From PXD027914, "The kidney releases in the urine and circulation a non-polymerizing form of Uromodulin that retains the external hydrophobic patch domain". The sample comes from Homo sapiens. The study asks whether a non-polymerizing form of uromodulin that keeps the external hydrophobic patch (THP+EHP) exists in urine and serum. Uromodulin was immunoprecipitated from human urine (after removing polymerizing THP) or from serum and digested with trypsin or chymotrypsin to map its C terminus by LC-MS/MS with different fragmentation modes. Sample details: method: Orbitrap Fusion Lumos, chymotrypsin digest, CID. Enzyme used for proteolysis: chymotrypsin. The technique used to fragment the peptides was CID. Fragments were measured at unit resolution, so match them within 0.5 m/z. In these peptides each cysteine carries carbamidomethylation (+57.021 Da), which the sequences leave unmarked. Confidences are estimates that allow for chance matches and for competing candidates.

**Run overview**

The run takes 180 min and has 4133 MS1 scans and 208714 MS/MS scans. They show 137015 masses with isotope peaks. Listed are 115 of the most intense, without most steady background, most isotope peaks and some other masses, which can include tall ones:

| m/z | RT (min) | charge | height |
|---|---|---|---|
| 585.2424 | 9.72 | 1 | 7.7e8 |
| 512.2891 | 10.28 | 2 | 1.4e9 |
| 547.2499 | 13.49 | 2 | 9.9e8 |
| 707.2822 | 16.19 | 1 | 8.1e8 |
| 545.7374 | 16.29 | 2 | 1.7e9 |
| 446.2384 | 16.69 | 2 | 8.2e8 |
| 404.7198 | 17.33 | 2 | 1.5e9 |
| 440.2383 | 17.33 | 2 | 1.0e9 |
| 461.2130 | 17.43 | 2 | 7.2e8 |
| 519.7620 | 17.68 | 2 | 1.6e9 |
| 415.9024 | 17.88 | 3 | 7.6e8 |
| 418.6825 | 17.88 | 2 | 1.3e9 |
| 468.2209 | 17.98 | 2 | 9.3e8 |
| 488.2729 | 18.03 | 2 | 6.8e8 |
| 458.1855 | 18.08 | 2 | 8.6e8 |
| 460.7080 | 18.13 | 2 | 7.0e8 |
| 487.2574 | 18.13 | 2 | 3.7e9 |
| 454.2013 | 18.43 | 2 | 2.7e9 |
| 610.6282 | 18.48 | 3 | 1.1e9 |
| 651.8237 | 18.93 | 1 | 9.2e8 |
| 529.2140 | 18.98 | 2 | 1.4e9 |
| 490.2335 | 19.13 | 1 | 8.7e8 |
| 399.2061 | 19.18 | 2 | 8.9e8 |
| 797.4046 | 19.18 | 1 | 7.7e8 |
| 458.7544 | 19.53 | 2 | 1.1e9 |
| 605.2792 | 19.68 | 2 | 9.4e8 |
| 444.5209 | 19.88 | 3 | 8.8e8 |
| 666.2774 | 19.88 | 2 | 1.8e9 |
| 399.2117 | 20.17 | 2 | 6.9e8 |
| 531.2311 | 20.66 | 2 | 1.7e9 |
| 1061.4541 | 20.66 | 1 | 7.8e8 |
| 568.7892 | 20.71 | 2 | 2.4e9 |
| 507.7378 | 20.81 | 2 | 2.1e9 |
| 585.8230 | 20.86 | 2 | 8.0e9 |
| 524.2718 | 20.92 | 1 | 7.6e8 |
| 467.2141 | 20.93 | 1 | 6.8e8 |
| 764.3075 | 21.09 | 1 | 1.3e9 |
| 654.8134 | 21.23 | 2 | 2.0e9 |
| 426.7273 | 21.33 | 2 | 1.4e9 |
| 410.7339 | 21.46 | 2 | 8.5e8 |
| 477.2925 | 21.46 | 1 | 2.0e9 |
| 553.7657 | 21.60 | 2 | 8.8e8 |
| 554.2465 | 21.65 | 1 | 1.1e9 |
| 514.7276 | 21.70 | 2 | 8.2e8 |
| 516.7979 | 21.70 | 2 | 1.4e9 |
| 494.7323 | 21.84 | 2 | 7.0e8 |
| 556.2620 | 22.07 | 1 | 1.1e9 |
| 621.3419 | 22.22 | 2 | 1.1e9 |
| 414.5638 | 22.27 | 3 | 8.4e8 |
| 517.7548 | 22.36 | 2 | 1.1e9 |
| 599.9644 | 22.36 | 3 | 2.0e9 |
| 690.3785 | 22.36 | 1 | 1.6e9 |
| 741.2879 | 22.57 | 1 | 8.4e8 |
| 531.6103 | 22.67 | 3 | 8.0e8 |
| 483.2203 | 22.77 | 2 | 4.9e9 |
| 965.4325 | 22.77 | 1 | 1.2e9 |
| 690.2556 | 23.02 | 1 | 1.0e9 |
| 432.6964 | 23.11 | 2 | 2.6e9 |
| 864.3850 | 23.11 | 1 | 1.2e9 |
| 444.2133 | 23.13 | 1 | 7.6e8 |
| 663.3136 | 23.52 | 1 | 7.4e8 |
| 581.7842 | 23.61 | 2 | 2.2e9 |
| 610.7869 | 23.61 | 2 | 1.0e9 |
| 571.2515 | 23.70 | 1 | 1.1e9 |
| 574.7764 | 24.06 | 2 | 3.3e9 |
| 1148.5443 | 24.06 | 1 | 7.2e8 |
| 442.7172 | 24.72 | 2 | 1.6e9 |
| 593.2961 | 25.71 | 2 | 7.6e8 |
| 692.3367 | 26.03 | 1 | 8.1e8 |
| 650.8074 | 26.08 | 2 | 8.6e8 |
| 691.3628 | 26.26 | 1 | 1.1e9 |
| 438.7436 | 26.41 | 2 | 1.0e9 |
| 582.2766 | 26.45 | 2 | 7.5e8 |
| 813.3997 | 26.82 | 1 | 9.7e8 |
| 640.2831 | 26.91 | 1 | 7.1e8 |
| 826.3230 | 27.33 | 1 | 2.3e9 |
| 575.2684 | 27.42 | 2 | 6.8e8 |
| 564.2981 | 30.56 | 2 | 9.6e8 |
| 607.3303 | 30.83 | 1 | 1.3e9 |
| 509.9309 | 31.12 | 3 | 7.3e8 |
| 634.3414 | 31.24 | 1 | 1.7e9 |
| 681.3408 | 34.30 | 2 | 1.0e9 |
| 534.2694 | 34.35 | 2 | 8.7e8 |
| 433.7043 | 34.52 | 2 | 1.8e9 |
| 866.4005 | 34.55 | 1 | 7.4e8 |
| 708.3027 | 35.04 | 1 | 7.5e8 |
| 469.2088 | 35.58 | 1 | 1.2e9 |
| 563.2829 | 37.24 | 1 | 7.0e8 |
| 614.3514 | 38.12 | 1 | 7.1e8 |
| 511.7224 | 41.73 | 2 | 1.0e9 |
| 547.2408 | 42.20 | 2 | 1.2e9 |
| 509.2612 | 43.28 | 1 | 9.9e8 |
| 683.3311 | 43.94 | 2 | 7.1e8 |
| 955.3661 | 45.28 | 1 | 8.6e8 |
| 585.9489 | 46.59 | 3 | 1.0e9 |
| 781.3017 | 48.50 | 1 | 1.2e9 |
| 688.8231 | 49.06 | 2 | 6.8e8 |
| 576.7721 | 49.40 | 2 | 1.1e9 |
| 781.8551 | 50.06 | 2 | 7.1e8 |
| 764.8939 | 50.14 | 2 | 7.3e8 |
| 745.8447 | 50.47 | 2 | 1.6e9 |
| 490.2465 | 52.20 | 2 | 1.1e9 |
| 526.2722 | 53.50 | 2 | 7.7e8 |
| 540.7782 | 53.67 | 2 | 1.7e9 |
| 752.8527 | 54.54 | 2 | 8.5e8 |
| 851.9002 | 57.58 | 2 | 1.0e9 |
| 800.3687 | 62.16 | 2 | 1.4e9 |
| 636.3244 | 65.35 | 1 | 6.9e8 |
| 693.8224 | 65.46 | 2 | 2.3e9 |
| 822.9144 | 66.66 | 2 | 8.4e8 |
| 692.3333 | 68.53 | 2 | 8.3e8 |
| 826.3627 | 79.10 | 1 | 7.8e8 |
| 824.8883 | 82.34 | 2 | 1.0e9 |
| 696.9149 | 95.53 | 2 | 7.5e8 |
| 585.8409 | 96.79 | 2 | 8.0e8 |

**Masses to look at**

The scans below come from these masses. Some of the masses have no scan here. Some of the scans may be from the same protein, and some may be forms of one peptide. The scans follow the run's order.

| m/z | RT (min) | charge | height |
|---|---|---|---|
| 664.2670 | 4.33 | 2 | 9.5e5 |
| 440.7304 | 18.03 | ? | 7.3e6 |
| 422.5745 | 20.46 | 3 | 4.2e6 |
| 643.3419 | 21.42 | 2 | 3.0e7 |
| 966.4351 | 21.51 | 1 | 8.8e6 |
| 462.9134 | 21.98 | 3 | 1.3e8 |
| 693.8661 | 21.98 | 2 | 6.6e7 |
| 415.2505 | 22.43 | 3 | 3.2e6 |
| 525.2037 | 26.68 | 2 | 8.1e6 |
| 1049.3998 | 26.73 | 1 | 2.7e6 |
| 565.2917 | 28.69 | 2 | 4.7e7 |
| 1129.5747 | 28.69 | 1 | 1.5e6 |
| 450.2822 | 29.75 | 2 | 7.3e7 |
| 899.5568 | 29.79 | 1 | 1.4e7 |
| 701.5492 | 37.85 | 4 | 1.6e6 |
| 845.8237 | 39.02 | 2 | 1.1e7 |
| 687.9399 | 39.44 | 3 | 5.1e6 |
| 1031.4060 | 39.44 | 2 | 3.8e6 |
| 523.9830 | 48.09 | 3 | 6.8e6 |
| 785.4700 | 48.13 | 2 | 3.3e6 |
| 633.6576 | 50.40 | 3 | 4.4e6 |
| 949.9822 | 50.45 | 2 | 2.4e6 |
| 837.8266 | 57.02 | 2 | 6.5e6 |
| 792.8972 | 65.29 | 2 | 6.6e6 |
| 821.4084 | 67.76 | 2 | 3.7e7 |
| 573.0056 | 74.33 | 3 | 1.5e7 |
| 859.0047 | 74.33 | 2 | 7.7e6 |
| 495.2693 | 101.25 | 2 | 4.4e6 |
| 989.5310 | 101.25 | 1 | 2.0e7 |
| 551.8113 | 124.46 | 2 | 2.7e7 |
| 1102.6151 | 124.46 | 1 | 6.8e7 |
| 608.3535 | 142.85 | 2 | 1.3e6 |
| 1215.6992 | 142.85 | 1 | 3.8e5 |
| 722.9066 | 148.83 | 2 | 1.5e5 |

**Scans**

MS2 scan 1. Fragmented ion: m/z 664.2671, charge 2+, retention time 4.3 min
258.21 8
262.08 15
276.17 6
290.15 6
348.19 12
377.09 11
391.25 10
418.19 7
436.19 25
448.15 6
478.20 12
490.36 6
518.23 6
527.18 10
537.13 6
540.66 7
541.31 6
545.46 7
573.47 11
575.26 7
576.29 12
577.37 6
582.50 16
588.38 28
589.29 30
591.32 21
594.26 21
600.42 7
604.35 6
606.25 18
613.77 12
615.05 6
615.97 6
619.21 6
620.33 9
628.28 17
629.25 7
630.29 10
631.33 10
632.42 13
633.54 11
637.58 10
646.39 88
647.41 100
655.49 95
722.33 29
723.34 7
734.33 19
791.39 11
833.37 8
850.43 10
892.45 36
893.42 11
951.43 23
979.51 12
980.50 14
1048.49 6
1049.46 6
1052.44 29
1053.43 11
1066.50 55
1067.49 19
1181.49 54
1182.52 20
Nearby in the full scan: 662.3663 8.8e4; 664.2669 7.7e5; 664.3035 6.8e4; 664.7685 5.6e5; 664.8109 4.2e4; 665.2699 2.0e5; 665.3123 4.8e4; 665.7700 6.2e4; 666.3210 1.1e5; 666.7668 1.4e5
Suggested sequence: TCDTQKGTCEQ (99%)
Protein: Progranulin (GRN, P28799)
What each peak is:
- 258.21: y2-H2O
- 262.08: b2
- 276.17: y2
- 377.09: b3
- 418.19: y3-H2O
- 436.19: y3
- 478.20: b4
- 537.13: y4
- 576.29: y5-H2O
- 577.37: y5-H2O iso1
- 589.29: b5-NH3
- 591.32: b10++
- 594.26: y5
- 606.25: b5
- 613.77: y10++
- 655.49: p-H2O++
- 722.33: y6
- 723.34: y6 iso1
- 734.33: b6
- 791.39: b7
- 833.37: y7-NH3
- 850.43: y7
- 892.45: b8
- 893.42: b8 iso1
- 951.43: y8
- 1048.49: y9-H2O
- 1049.46: y9-NH3
- 1052.44: b9
- 1053.43: b9 iso1
- 1066.50: y9
- 1067.49: y9 iso1
- 1181.49: b10
- 1182.52: b10 iso1

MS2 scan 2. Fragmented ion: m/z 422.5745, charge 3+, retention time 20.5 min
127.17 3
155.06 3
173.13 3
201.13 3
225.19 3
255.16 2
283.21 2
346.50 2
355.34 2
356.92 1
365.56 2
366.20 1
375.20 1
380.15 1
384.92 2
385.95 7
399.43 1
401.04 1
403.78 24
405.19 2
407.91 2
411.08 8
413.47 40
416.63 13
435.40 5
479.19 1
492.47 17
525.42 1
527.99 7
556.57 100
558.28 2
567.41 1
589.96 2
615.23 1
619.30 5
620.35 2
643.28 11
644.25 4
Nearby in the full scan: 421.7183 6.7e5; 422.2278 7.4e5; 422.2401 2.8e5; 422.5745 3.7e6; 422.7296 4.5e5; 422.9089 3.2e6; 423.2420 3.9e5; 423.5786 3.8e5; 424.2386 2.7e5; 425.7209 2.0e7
Suggested sequence: GPGANVGRPARTL (99%)
Protein: Collagen alpha-1(XV) chain (COL15A1, P39059)
What each peak is:
- 127.17: a2
- 155.06: b2
- 283.21: b4
- 355.34: b8++
- 385.95: y7++
- 403.78: b9++ or y12+++
- 416.63: p-H2O+++
- 435.40: y8++
- 492.47: y9++
- 527.99: y10++
- 556.57: y11++

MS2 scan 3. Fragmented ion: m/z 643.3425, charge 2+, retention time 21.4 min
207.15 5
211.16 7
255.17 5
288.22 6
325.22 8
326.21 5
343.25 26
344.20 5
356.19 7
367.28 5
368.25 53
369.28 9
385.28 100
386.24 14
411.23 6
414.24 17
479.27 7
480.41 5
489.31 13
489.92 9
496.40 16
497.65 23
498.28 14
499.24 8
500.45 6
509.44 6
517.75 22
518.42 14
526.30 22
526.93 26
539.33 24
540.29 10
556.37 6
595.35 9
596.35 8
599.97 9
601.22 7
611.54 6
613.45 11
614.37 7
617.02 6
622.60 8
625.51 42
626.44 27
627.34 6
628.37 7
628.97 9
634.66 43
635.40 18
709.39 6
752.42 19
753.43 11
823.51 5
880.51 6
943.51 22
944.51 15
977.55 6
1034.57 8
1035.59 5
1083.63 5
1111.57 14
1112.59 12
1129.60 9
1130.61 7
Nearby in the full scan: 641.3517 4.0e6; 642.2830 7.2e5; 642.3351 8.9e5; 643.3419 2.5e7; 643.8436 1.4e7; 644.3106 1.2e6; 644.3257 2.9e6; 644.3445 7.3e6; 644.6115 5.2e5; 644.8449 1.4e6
Suggested sequence: SFGPGANVGRPAR (99%)
Protein: Collagen alpha-1(XV) chain (COL15A1, P39059)
What each peak is:
- 207.15: a2
- 325.22: y3-H2O
- 343.25: y3
- 385.28: y7++
- 526.30: y11++
- 539.33: y5-NH3
- 540.29: y5-NH3 iso1
- 556.37: y5
- 599.97: y12++
- 634.66: p-H2O++
- 752.42: y7-NH3
- 753.43: y7-NH3 iso1
- 823.51: y8-NH3
- 880.51: y9-NH3
- 943.51: b10
- 944.51: b10 iso1
- 977.55: y10-NH3
- 1034.57: y11-NH3
- 1035.59: y11-NH3 iso1
- 1083.63: a12
- 1111.57: b12
- 1112.59: b12 iso1

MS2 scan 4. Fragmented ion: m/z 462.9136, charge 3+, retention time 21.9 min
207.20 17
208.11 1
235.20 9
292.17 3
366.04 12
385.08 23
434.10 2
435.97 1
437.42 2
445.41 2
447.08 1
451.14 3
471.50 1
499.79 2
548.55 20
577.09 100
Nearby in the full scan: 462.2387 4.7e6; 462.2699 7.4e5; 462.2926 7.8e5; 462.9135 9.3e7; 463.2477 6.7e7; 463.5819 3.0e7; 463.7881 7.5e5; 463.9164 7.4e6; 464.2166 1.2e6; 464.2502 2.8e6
Suggested sequence: SFGPGANVGRPART (90%)
Protein: Collagen alpha-1(XV) chain (COL15A1, P39059)
What each peak is:
- 207.20: a2
- 235.20: b2
- 292.17: b3
- 366.04: b8++ or y11+++
- 385.08: y12+++ or b9-H2O++
- 499.79: y10++
- 548.55: y11++
- 577.09: y12++

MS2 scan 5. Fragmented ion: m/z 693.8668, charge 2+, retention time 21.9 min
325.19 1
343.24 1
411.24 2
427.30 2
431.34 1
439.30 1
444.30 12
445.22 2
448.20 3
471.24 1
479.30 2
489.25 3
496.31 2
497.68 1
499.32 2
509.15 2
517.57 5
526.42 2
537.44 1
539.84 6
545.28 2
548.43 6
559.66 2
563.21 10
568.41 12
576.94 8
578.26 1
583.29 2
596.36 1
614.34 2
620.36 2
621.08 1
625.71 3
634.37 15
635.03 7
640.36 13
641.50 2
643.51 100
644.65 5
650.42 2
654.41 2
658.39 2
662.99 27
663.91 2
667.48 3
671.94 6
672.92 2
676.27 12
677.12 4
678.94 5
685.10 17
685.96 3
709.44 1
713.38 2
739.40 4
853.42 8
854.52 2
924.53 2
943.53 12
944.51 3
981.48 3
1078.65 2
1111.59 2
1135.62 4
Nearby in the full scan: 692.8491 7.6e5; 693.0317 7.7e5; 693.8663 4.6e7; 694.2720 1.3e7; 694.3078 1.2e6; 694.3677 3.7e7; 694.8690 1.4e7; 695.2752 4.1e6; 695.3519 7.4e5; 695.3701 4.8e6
Relative to scan 3, the neutral mass is about 101.05 Da heavier. Recurring here: that scan's b10. Shifted by that mass, divided by the ion's charge: that scan's y3 to 444.30 (y4 here), y11++ to 576.94 (y12++ here), y12++ to 650.42 (y13++ here).
Suggested sequence: SFGPGANVGRPART (99%)
Protein: Collagen alpha-1(XV) chain (COL15A1, P39059)
What each peak is:
- 444.30: y4
- 445.22: y4 iso1
- 489.25: a6
- 548.43: y11++
- 576.94: y12++
- 634.37: b13++
- 640.36: y6-NH3
- 641.50: y6-NH3 iso1
- 650.42: y13++
- 685.10: p-H2O++
- 739.40: y7-NH3
- 853.42: y8-NH3
- 854.52: y8-NH3 iso1
- 924.53: y9-NH3
- 943.53: b10
- 944.51: b10 iso1
- 981.48: y10-NH3
- 1078.65: y11-NH3
- 1135.62: y12-NH3

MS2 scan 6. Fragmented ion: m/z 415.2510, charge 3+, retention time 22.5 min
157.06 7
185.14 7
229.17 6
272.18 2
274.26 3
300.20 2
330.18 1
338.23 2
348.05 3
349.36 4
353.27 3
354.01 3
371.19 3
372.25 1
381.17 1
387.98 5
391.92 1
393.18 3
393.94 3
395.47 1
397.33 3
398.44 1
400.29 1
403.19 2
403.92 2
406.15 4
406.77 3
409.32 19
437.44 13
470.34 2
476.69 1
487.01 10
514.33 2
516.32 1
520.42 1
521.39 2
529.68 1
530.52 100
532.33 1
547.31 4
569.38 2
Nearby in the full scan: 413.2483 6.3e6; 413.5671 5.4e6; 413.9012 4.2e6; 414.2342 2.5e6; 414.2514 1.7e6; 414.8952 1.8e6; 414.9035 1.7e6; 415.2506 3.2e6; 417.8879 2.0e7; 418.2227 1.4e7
Suggested sequence: AISVVVKPSSTR (99%)
Protein: Collagen alpha-1(XV) chain (COL15A1, P39059)
What each peak is:
- 185.14: b2
- 274.26: y5++
- 349.36: b7++
- 353.27: b4-H2O
- 371.19: b4
- 387.98: y7++
- 409.32: p-H2O+++
- 437.44: y8++
- 487.01: y9++
- 530.52: y10++
- 547.31: y5

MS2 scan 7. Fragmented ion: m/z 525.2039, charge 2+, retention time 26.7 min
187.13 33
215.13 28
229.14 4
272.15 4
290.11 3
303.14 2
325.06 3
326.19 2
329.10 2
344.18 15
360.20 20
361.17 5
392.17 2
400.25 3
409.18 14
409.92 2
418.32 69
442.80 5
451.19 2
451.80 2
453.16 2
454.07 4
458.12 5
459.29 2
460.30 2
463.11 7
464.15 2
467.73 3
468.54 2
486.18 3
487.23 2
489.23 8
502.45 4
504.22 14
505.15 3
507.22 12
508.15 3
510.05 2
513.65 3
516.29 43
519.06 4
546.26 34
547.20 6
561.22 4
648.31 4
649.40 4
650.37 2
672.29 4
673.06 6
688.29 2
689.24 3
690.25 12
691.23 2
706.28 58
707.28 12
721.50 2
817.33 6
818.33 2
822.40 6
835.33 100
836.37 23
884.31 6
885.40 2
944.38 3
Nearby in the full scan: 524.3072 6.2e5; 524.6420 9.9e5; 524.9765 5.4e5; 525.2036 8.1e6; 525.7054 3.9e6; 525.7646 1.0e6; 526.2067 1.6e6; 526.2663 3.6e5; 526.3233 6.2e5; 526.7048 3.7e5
Suggested sequence: DVECGEGHF (99%)
Protein: Progranulin (GRN, P28799)
What each peak is:
- 187.13: a2
- 215.13: b2
- 303.14: y2
- 344.18: b3
- 360.20: y3
- 361.17: y3 iso1
- 409.18: y7-H2O++
- 418.32: y7++
- 467.73: y8++
- 486.18: b4-H2O
- 489.23: y4
- 504.22: b4
- 505.15: b4 iso1
- 516.29: p-H2O++
- 546.26: y5
- 547.20: y5 iso1
- 561.22: b5
- 672.29: b6-H2O
- 688.29: y6-H2O
- 690.25: b6
- 691.23: b6 iso1
- 706.28: y6
- 707.28: y6 iso1
- 817.33: y7-H2O
- 818.33: y7-H2O iso1
- 835.33: y7
- 836.37: y7 iso1
- 884.31: b8
- 885.40: b8 iso1

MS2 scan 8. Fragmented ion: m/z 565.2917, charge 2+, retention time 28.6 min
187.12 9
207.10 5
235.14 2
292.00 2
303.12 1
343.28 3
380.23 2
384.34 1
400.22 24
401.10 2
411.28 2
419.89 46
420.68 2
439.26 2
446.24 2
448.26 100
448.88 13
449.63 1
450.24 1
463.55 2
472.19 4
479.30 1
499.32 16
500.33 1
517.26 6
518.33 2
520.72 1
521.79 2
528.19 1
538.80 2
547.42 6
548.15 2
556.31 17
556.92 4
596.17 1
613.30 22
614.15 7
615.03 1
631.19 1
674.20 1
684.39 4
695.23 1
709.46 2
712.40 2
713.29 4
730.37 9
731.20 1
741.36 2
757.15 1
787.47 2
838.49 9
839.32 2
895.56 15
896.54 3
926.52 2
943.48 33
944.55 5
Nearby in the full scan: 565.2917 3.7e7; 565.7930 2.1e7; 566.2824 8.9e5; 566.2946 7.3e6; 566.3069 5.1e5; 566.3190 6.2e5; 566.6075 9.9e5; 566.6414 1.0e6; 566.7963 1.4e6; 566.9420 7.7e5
Relative to scan 3, this peptide measures about 156.10 Da lighter. Shared peaks include that scan's b10. Moved by the same mass, divided by the ion's charge: scan 3's y3 to 187.12 (y2 here), y5 to 400.22 (y4 here), y11++ to 448.26 (y10++ here).
Suggested sequence: SFGPGANVGRPA (99%)
Protein: Collagen alpha-1(XV) chain (COL15A1, P39059)
What each peak is:
- 187.12: y2
- 207.10: a2
- 235.14: b2
- 292.00: b3
- 343.28: y3
- 400.22: y4
- 401.10: y4 iso1
- 419.89: y9++
- 446.24: b5
- 448.26: y10++
- 499.32: y5
- 500.33: y5 iso1
- 517.26: b6
- 518.33: b6 iso1
- 556.31: p-H2O++
- 613.30: y6 or b7-H2O
- 684.39: y7
- 712.40: b8-H2O
- 713.29: b8-NH3
- 730.37: b8
- 731.20: b8 iso1
- 838.49: y9
- 839.32: y9 iso1
- 895.56: y10
- 896.54: y10 iso1
- 943.48: b10
- 944.55: b10 iso1

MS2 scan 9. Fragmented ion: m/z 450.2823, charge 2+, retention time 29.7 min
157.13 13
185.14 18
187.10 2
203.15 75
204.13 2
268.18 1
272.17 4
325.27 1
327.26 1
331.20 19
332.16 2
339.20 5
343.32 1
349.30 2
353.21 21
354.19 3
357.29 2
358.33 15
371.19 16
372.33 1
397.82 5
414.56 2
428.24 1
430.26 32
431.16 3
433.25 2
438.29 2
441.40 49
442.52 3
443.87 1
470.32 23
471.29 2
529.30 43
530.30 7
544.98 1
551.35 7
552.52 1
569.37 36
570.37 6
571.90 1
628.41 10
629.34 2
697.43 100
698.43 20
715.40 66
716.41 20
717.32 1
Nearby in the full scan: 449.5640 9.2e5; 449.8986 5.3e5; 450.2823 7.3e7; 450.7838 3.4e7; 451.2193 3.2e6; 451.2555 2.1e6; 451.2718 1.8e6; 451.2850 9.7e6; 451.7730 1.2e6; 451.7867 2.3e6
Compared with scan 6, this peptide measures about 344.18 Da lighter. The peaks in common include that scan's b2 and b4. Moved by the same mass, divided by the ion's charge: that scan's y5 to 203.15 (y2 here), y10++ to 358.33 (y7++ here).
Suggested sequence: AISVVVKPS (99%)
Protein: Collagen alpha-1(XV) chain (COL15A1, P39059)
What each peak is:
- 157.13: a2
- 185.14: b2
- 203.15: y2
- 272.17: b3
- 331.20: y3
- 353.21: b4-H2O
- 354.19: b4-H2O iso1
- 358.33: y7++
- 371.19: b4
- 372.33: b4 iso1
- 397.82: b8++
- 430.26: y4
- 431.16: y4 iso1
- 441.40: p-H2O++
- 470.32: b5
- 471.29: b5 iso1
- 529.30: y5
- 530.30: y5 iso1
- 551.35: b6-H2O
- 552.52: b6-H2O iso1
- 569.37: b6
- 570.37: b6 iso1
- 628.41: y6
- 629.34: y6 iso1
- 697.43: b7
- 715.40: y7
- 716.41: y7 iso1

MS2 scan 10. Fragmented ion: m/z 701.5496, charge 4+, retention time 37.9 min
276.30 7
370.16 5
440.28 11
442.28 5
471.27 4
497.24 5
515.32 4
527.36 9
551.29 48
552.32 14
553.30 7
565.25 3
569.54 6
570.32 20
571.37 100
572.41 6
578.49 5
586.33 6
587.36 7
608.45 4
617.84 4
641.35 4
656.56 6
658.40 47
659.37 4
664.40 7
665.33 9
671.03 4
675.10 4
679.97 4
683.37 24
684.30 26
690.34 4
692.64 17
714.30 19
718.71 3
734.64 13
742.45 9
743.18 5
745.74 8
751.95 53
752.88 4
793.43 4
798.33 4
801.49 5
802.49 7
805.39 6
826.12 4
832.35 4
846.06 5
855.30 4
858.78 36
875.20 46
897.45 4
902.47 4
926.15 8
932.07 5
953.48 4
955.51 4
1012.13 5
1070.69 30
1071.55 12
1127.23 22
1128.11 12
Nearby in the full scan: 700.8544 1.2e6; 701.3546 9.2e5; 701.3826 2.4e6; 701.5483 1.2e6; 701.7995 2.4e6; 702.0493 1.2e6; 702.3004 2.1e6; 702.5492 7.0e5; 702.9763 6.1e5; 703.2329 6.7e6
Suggested sequence: VMCPDARSRCPDGSTCCELPSGKY (99%)
Protein: Progranulin (GRN, P28799)
What each peak is:
- 551.29: y5
- 552.32: y5 iso1
- 664.40: y6
- 679.97: y12++
- 714.30: b12-H2O++ or b18+++
- 734.64: y19+++
- 751.95: b13++
- 793.43: y7
- 846.06: b15++
- 858.78: y22+++
- 875.20: b23+++
- 926.15: b16++
- 953.48: y8
- 1070.69: b18++
- 1127.23: b19++

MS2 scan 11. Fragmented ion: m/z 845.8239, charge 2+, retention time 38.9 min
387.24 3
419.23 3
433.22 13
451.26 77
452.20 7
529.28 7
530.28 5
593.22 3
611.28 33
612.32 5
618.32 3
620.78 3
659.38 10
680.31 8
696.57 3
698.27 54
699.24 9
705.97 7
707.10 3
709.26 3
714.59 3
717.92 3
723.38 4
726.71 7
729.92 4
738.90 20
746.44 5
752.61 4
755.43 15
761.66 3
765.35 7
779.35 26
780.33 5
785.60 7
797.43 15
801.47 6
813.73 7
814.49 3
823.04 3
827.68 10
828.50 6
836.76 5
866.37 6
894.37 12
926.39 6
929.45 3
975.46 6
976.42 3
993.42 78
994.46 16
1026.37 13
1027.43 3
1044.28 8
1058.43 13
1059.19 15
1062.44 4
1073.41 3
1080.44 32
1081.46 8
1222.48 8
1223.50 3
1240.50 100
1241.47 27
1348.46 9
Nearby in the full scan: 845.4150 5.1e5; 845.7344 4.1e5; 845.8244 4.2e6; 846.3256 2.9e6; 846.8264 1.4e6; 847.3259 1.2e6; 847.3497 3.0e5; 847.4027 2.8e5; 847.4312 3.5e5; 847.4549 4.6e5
Suggested sequence: DVKCDM[+15.9949]EVSCPDGY (99%)
Protein: Progranulin (GRN, P28799)
What each peak is:
- 433.22: y4-H2O
- 451.26: y4
- 452.20: y4 iso1
- 593.22: y5-H2O
- 611.28: y5
- 612.32: y5 iso1
- 618.32: b5
- 680.31: y6-H2O
- 698.27: y6
- 699.24: y6 iso1
- 738.90: y12++
- 755.43: b13++
- 765.35: b6
- 779.35: y7-H2O or y13-H2O++
- 797.43: y7
- 866.37: a7
- 894.37: b7
- 926.39: y8
- 975.46: b8-H2O
- 993.42: b8
- 994.46: b8 iso1
- 1062.44: b9-H2O
- 1073.41: y9
- 1080.44: b9
- 1081.46: b9 iso1
- 1222.48: b10-H2O
- 1240.50: b10
- 1241.47: b10 iso1
- 1348.46: y11

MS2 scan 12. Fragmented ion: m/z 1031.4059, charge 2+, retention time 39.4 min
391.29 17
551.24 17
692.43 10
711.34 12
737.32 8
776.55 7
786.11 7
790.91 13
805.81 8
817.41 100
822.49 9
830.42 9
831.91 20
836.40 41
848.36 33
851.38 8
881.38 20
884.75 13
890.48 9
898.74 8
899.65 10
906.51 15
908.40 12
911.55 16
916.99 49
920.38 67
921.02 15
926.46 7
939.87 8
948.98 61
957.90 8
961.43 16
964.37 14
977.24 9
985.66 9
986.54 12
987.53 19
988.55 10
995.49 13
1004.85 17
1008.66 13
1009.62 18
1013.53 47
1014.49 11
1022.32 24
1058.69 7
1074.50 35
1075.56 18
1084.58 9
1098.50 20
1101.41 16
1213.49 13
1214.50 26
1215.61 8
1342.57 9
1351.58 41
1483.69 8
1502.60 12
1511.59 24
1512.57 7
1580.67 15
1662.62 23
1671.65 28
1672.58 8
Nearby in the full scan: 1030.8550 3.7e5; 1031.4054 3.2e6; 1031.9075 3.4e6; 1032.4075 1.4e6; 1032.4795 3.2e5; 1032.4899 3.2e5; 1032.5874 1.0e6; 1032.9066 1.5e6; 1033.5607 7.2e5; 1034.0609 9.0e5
Suggested sequence: TQAVCCEDHIHCCPAGF (99%)
Protein: Progranulin (GRN, P28799)
What each peak is:
- 391.29: y4
- 551.24: y5
- 711.34: y6
- 830.42: y7-H2O
- 831.91: y13++
- 836.40: b13++
- 848.36: y7
- 881.38: y14++
- 916.99: y15++
- 920.38: b15++
- 939.87: b16-H2O++
- 948.98: b16++
- 961.43: y8
- 964.37: b8
- 1022.32: p-H2O++
- 1098.50: y9
- 1101.41: b9
- 1213.49: y10
- 1214.50: b10
- 1215.61: b10 iso1
- 1342.57: y11
- 1351.58: b11
- 1502.60: y12
- 1511.59: b12
- 1512.57: b12 iso1
- 1662.62: y13
- 1671.65: b13
- 1672.58: b13 iso1

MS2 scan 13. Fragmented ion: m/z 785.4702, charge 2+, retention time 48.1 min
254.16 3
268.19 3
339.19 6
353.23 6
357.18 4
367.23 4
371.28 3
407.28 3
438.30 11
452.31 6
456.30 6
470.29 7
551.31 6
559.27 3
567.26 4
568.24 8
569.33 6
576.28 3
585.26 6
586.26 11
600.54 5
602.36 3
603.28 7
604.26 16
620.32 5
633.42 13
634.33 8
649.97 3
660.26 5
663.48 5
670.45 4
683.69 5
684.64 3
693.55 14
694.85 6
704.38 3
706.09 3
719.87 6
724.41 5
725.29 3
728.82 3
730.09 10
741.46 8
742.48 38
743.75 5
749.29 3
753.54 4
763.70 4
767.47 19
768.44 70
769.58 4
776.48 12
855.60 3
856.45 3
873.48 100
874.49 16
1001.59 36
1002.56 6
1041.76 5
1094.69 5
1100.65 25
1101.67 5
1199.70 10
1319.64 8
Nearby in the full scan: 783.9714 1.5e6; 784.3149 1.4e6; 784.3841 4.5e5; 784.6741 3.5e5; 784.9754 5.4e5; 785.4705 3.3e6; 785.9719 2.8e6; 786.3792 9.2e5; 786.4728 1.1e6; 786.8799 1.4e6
Compared with scan 6, the neutral mass is about 326.19 Da heavier. The peaks in common include scan 6's b4. Shifted by that mass, divided by the ion's charge: that scan's y5 to 873.48 (y9 here), y8++ to 600.54 (y12++ here), y9++ to 649.97 (y13++ here), y10++ to 693.55 (y14++ here).
Suggested sequence: AISVVVKPSSTRGGVL (99%)
Protein: Collagen alpha-1(XV) chain (COL15A1, P39059)
What each peak is:
- 254.16: b3-H2O
- 353.23: b4-H2O
- 371.28: b4
- 452.31: b5-H2O
- 470.29: b5
- 551.31: b6-H2O
- 569.33: b6
- 585.26: y6-NH3
- 600.54: y12++
- 602.36: y6
- 649.97: y13++
- 693.55: y14++
- 873.48: y9
- 874.49: y9 iso1
- 1001.59: y10
- 1002.56: y10 iso1
- 1100.65: y11
- 1101.67: y11 iso1
- 1199.70: y12

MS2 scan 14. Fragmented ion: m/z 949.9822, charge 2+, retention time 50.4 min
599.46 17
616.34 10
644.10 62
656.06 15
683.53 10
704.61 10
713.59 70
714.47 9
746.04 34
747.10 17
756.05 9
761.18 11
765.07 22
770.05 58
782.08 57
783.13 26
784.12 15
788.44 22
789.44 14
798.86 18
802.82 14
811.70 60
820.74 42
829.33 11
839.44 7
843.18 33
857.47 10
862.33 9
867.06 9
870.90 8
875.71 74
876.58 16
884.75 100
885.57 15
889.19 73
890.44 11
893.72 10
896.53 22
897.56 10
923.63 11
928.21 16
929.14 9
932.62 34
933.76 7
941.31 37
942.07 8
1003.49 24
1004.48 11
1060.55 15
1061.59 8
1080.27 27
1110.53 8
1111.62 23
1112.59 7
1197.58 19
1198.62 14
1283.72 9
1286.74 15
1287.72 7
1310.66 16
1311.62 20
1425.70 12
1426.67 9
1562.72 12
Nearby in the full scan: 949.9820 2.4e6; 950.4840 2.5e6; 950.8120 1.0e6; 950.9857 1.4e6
Suggested sequence: TRGATETASQGHLDLTQL (99%)
Protein: Collagen alpha-1(XV) chain (COL15A1, P39059)
What each peak is:
- 599.46: b12++ or b6-NH3
- 616.34: b6
- 656.06: b13++
- 713.59: b14++
- 770.05: b15++
- 788.44: b8
- 789.44: b8 iso1
- 839.44: y7
- 857.47: b9-H2O
- 884.75: b17++
- 896.53: y8
- 897.56: y8 iso1
- 941.31: p-H2O++
- 1003.49: b10
- 1004.48: b10 iso1
- 1060.55: b11
- 1061.59: b11 iso1
- 1111.62: y10
- 1112.59: y10 iso1
- 1197.58: b12
- 1198.62: b12 iso1
- 1283.72: y12
- 1310.66: b13
- 1425.70: b14
- 1426.67: b14 iso1

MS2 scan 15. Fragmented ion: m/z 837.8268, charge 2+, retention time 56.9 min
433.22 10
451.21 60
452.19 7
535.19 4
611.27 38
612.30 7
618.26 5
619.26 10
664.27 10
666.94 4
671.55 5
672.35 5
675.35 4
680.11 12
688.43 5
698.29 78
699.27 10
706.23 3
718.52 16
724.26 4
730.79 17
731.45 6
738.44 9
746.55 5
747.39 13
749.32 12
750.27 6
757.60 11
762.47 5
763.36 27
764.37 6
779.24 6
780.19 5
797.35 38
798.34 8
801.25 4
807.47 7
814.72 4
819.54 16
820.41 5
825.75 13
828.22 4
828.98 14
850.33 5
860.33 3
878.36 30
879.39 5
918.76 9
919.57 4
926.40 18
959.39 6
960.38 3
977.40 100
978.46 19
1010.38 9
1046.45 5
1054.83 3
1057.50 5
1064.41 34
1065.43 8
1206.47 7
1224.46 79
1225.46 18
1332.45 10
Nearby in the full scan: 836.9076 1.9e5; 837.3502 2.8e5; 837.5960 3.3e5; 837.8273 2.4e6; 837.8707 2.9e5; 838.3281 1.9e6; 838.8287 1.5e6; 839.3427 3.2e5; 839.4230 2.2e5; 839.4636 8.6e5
Compared with scan 11, the neutral mass is about 15.99 Da lighter. Recurring here: that scan's b5, y4, y5, y6, y7 and y8. Shifted by that mass: scan 11's b6 to 749.32, b7 to 878.36, b8 to 977.40, b9 to 1064.41, b10 to 1224.46.
Suggested sequence: DVKCDMEVSCPDGY (99%)
Protein: Progranulin (GRN, P28799)
What each peak is:
- 433.22: y4-H2O
- 451.21: y4
- 452.19: y4 iso1
- 611.27: y5
- 612.30: y5 iso1
- 618.26: b5
- 698.29: y6
- 699.27: y6 iso1
- 730.79: y12++
- 747.39: b13++
- 749.32: b6
- 750.27: b6 iso1
- 779.24: y7-H2O
- 797.35: y7
- 798.34: y7 iso1
- 828.98: p-H2O++
- 850.33: a7
- 860.33: b7-H2O
- 878.36: b7
- 879.39: b7 iso1
- 926.40: y8
- 959.39: b8-H2O
- 977.40: b8
- 978.46: b8 iso1
- 1046.45: b9-H2O
- 1057.50: y9
- 1064.41: b9
- 1065.43: b9 iso1
- 1206.47: b10-H2O
- 1224.46: b10
- 1225.46: b10 iso1
- 1332.45: y11

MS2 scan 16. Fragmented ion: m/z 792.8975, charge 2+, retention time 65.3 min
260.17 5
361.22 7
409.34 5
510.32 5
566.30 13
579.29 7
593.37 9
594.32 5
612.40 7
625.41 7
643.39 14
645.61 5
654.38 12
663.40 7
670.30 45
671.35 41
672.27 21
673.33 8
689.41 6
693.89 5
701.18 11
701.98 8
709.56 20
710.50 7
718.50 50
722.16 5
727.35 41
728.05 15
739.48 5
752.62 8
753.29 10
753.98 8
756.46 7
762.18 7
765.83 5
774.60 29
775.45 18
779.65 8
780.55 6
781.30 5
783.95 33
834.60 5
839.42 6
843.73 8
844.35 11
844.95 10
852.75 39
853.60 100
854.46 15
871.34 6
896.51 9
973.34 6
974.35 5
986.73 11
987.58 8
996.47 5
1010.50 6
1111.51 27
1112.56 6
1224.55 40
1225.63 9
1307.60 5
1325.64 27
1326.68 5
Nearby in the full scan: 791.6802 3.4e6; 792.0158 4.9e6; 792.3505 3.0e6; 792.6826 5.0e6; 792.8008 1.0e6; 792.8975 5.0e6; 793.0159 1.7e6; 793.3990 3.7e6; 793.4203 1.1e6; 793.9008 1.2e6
Against scan 14, the neutral mass is about 314.17 Da lighter. Recurring here: scan 14's y7 and y8. Shifted by that mass, divided by the ion's charge: that scan's b10 to 689.41 (b7 here), b13 to 996.47 (b10 here), b17++ to 727.35 (b14++ here).
Suggested sequence: ATETASQGHLDLTQL (99%)
Protein: Collagen alpha-1(XV) chain (COL15A1, P39059)
What each peak is:
- 260.17: y2
- 361.22: y3
- 689.41: b7
- 727.35: b14++
- 783.95: p-H2O++
- 839.42: y7
- 896.51: y8
- 996.47: b10
- 1111.51: b11 or y10
- 1224.55: b12
- 1225.63: b12 iso1
- 1307.60: b13-H2O
- 1325.64: b13
- 1326.68: b13 iso1

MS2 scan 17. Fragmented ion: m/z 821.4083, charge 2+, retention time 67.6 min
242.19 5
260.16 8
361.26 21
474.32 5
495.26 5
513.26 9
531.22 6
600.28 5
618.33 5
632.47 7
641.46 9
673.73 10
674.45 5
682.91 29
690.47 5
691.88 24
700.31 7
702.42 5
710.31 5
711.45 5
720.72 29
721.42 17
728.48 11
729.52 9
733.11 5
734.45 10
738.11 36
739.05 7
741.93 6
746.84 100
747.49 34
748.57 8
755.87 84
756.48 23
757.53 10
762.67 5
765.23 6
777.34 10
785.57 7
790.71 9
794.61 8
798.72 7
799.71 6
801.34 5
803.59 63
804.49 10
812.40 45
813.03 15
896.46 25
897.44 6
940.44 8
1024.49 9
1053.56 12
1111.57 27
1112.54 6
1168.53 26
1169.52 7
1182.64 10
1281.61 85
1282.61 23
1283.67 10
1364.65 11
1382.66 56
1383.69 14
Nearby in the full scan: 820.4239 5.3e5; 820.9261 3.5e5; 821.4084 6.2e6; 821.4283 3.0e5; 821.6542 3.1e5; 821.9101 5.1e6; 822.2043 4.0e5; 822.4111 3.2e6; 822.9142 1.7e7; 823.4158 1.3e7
Compared with scan 16, this peptide measures about 57.02 Da heavier. Recurring here: scan 16's y2, y3 and y8. Shifted by that mass, divided by the ion's charge: scan 16's b10 to 1053.56 (b11 here), b12 to 1281.61 (b13 here), b13 to 1382.66 (b14 here), b14++ to 755.87 (b15++ here).
Suggested sequence: GATETASQGHLDLTQL (99%)
Protein: Collagen alpha-1(XV) chain (COL15A1, P39059)
What each peak is:
- 242.19: y2-H2O
- 260.16: y2
- 361.26: y3
- 474.32: y4
- 513.26: b6-H2O
- 531.22: b6
- 600.28: b7-H2O
- 618.33: b7
- 641.46: b13++
- 691.88: b14++
- 702.42: y6
- 755.87: b15++
- 812.40: p-H2O++
- 896.46: y8
- 897.44: y8 iso1
- 940.44: b10
- 1024.49: y9
- 1053.56: b11
- 1111.57: y10
- 1112.54: y10 iso1
- 1168.53: b12
- 1169.52: b12 iso1
- 1182.64: y11
- 1281.61: b13
- 1282.61: b13 iso1
- 1283.67: y12
- 1364.65: b14-H2O
- 1382.66: b14
- 1383.69: b14 iso1

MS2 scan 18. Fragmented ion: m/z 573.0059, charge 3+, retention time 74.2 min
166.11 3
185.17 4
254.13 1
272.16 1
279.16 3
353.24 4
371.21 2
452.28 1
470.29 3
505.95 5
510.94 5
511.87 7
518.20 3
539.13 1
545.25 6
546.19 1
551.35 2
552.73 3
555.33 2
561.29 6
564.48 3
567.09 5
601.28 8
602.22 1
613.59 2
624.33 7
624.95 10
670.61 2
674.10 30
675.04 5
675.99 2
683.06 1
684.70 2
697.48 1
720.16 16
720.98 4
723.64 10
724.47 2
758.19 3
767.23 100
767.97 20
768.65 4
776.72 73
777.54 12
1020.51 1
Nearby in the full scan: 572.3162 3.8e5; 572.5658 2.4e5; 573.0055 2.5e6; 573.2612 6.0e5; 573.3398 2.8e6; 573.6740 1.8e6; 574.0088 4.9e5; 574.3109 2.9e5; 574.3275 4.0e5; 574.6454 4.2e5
Compared with scan 13, this peptide measures about 147.07 Da heavier. Shared peaks include scan 13's b5. Shifted by that mass, divided by the ion's charge: scan 13's y9 to 1020.51 (y10 here), y12++ to 674.10 (y13++ here), y13++ to 723.64 (y14++ here), y14++ to 767.23 (y15++ here).
Suggested sequence: AISVVVKPSSTRGGVLF (99%)
Protein: Collagen alpha-1(XV) chain (COL15A1, P39059)
What each peak is:
- 166.11: y1
- 185.17: b2
- 272.16: b3
- 279.16: y2
- 353.24: b4-H2O
- 470.29: b5
- 510.94: y10++
- 551.35: b6-H2O
- 624.33: y12++
- 670.61: b14++
- 674.10: y13++
- 697.48: b7
- 720.16: b15++
- 723.64: y14++
- 767.23: y15++
- 776.72: b16++
- 1020.51: y10

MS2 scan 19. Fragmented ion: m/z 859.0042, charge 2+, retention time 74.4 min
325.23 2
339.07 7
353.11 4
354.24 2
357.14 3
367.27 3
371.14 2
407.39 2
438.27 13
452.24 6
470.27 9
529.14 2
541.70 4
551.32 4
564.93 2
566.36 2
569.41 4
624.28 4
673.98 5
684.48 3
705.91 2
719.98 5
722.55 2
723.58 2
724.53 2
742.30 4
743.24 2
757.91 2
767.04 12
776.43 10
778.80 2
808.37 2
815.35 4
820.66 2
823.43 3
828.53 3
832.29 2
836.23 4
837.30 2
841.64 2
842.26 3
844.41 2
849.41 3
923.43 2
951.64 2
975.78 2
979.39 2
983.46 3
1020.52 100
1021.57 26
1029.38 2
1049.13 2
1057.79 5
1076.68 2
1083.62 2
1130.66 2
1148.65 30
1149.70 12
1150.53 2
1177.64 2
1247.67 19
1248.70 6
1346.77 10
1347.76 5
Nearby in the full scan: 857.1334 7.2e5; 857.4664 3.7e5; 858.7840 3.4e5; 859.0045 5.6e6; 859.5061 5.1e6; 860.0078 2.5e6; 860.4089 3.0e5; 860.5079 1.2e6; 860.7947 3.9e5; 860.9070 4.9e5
Same neutral mass as scan 18, at another charge and at about the same time. The peaks in common include scan 18's b5, y10, y12++, y13++ and y15++.
Suggested sequence: AISVVVKPSSTRGGVLF (99%)
Protein: Collagen alpha-1(XV) chain (COL15A1, P39059)
What each peak is:
- 353.11: b4-H2O
- 371.14: b4
- 452.24: b5-H2O
- 470.27: b5
- 551.32: b6-H2O
- 569.41: b6
- 624.28: y12++
- 673.98: y13++
- 767.04: y15++
- 776.43: b8-H2O or b16++
- 823.43: y16++
- 951.64: b10-NH3
- 1020.52: y10
- 1021.57: y10 iso1
- 1148.65: y11
- 1149.70: y11 iso1
- 1247.67: y12
- 1248.70: y12 iso1
- 1346.77: y13
- 1347.76: y13 iso1

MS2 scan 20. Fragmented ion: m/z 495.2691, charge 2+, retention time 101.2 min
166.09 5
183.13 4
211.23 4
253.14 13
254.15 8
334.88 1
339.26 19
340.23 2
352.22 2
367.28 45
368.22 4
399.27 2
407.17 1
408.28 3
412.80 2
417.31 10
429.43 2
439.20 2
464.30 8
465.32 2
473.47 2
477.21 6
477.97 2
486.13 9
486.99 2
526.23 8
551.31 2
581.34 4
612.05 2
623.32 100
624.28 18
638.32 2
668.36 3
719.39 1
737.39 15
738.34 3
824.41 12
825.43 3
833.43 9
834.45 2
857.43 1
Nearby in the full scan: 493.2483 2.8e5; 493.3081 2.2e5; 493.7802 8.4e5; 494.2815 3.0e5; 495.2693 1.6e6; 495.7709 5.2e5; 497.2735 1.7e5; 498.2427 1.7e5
Suggested sequence: GVPLPSSVSF (99%)
Protein: Collagen alpha-1(XV) chain (COL15A1, P39059)
What each peak is:
- 166.09: y1
- 253.14: y2
- 254.15: b3
- 339.26: a4
- 352.22: y3
- 367.28: b4
- 368.22: b4 iso1
- 439.20: y4
- 464.30: b5
- 465.32: b5 iso1
- 486.13: p-H2O++
- 526.23: y5
- 551.31: b6
- 623.32: y6
- 624.28: y6 iso1
- 638.32: b7
- 737.39: b8
- 738.34: b8 iso1
- 824.41: b9
- 825.43: b9 iso1
- 833.43: y8
- 834.45: y8 iso1

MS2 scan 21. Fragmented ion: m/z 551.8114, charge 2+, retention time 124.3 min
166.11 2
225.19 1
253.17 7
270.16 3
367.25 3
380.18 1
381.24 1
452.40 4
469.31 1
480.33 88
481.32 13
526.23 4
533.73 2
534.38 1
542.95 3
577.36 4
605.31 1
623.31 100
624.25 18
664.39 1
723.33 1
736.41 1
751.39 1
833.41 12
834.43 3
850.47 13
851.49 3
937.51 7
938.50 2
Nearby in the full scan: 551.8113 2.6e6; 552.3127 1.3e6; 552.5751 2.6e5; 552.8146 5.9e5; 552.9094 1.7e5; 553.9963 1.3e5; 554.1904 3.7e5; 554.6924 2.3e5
Compared with scan 20, this peptide measures about 113.08 Da heavier. Recurring here: that scan's y1, y2, y5, y6 and y8. Moved by the same mass: scan 20's b3 to 367.25 (b4 here), b4 to 480.33 (b5 here), b5 to 577.36 (b6 here), b6 to 664.39 (b7 here), b7 to 751.39 (b8 here).
Suggested sequence: IGVPLPSSVSF (99%)
Protein: Collagen alpha-1(XV) chain (COL15A1, P39059)
What each peak is:
- 166.11: y1
- 253.17: y2
- 270.16: b3
- 367.25: b4
- 452.40: a5
- 480.33: b5
- 481.32: b5 iso1
- 526.23: y5
- 542.95: p-H2O++
- 577.36: b6
- 605.31: y6-H2O
- 623.31: y6
- 624.25: y6 iso1
- 664.39: b7
- 751.39: b8
- 833.41: y8
- 834.43: y8 iso1
- 850.47: b9
- 851.49: b9 iso1
- 937.51: b10
- 938.50: b10 iso1

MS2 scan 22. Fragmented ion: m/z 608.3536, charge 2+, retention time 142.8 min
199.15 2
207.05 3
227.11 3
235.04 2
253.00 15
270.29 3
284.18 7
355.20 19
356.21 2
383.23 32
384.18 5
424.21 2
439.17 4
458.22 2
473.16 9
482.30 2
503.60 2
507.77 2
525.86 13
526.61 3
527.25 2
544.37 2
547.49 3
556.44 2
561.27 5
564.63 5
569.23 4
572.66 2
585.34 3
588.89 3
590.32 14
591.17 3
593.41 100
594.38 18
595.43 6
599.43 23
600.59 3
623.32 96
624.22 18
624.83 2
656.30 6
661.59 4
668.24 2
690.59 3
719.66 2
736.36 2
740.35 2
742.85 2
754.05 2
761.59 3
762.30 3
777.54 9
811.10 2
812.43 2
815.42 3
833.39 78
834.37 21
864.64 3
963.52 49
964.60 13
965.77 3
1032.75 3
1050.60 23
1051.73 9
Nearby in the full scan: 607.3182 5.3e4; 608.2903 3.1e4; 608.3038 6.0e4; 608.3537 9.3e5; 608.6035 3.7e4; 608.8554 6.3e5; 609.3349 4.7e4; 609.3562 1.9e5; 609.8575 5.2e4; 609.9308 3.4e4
Against scan 21, the neutral mass is about 113.08 Da heavier. The peaks in common include that scan's y2, y6 and y8. Shifted by that mass: scan 21's b3 to 383.23 (b4 here), b5 to 593.41 (b6 here), b7 to 777.54 (b8 here), b8 to 864.64 (b9 here), b9 to 963.52 (b10 here).
Suggested sequence: LIGVPLPSSVSF (99%)
Protein: Collagen alpha-1(XV) chain (COL15A1, P39059)
What each peak is:
- 199.15: a2
- 227.11: b2
- 235.04: y2-H2O
- 253.00: y2
- 284.18: b3
- 355.20: a4
- 383.23: b4
- 384.18: b4 iso1
- 439.17: y4
- 593.41: b6
- 594.38: b6 iso1
- 599.43: p-H2O++
- 623.32: y6
- 624.22: y6 iso1
- 736.36: y7
- 777.54: b8
- 815.42: y8-H2O
- 833.39: y8
- 834.37: y8 iso1
- 864.64: b9
- 963.52: b10
- 964.60: b10 iso1
- 1050.60: b11
- 1051.73: b11 iso1

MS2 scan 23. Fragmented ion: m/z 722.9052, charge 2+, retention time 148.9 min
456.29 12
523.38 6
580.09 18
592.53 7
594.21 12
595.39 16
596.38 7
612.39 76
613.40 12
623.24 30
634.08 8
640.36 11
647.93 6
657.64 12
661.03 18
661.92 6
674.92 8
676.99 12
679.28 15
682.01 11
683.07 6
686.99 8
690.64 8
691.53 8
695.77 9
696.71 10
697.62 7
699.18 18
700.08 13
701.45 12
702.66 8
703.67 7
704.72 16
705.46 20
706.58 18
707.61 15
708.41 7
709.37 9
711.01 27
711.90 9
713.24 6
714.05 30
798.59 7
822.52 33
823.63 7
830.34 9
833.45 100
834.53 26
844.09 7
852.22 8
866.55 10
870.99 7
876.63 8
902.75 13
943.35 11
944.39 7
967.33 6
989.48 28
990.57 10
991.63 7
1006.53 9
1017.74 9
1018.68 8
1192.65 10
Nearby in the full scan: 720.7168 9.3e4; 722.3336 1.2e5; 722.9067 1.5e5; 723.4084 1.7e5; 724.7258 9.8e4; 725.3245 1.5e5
Relative to scan 22, this peptide measures about 229.10 Da heavier. The peaks in common include that scan's y6 and y8. Shifted by that mass: scan 22's b2 to 456.29 (b4 here), b4 to 612.39 (b6 here), b6 to 822.52 (b8 here), b8 to 1006.53 (b10 here), b10 to 1192.65 (b12 here).
Suggested sequence: TQLIGVPLPSSVSF (90%)
Protein: Collagen alpha-1(XV) chain (COL15A1, P39059)
What each peak is:
- 456.29: b4
- 595.39: b6-NH3
- 596.38: b6-NH3 iso1
- 612.39: b6
- 613.40: b6 iso1
- 623.24: y6
- 709.37: b7
- 714.05: p-H2O++
- 822.52: b8
- 823.63: b8 iso1
- 833.45: y8
- 834.53: y8 iso1
- 989.48: y10
- 990.57: y10 iso1
- 1006.53: b10
- 1192.65: b12

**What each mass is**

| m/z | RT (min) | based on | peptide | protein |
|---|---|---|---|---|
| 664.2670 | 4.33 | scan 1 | TCDTQKGTCEQ | GRN |
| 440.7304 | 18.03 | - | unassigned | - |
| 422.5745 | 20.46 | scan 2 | GPGANVGRPARTL | COL15A1 |
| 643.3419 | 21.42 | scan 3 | SFGPGANVGRPAR | COL15A1 |
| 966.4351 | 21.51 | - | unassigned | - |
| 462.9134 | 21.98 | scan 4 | SFGPGANVGRPART | COL15A1 |
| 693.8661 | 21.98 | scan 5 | SFGPGANVGRPART | COL15A1 |
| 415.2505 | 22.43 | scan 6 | AISVVVKPSSTR | COL15A1 |
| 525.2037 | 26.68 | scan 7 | DVECGEGHF | GRN |
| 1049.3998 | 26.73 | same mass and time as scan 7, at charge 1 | DVECGEGHF | GRN |
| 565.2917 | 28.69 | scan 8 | SFGPGANVGRPA | COL15A1 |
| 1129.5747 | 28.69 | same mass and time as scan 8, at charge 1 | SFGPGANVGRPA | COL15A1 |
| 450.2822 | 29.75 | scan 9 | AISVVVKPS | COL15A1 |
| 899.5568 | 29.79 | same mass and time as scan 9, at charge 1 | AISVVVKPS | COL15A1 |
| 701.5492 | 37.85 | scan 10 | VMCPDARSRCPDGSTCCELPSGKY | GRN |
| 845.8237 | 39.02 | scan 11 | DVKCDM[+15.9949]EVSCPDGY | GRN |
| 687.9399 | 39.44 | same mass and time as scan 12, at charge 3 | TQAVCCEDHIHCCPAGF | GRN |
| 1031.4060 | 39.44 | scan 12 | TQAVCCEDHIHCCPAGF | GRN |
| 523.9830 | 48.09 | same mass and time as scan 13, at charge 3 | AISVVVKPSSTRGGVL | COL15A1 |
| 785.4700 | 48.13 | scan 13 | AISVVVKPSSTRGGVL | COL15A1 |
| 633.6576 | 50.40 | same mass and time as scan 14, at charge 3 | TRGATETASQGHLDLTQL | COL15A1 |
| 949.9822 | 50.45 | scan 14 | TRGATETASQGHLDLTQL | COL15A1 |
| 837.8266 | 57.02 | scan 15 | DVKCDMEVSCPDGY | GRN |
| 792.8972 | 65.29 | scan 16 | ATETASQGHLDLTQL | COL15A1 |
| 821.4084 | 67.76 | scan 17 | GATETASQGHLDLTQL | COL15A1 |
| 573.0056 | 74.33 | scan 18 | AISVVVKPSSTRGGVLF | COL15A1 |
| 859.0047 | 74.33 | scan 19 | AISVVVKPSSTRGGVLF | COL15A1 |
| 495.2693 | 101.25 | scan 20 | GVPLPSSVSF | COL15A1 |
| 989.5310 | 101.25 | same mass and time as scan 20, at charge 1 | GVPLPSSVSF | COL15A1 |
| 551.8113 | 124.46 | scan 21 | IGVPLPSSVSF | COL15A1 |
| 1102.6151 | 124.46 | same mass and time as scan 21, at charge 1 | IGVPLPSSVSF | COL15A1 |
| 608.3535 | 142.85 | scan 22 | LIGVPLPSSVSF | COL15A1 |
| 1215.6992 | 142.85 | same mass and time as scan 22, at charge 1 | LIGVPLPSSVSF | COL15A1 |
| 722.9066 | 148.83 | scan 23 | TQLIGVPLPSSVSF | COL15A1 |

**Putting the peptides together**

- Scans 1, 7, 10, 11, 12 and 15: 5 peptides of Progranulin (GRN, P28799). These scans cover residues 206-229, 281-294, 310-337 and 518-526 of its 593 residues.
- Scans 2, 3, 4, 5, 6, 8, 9, 13, 14, 16, 17, 18, 19, 20, 21, 22 and 23: 15 peptides of Collagen alpha-1(XV) chain (COL15A1, P39059). These scans cover residues 29-57, 68-82 and 92-108 of its 1388 residues.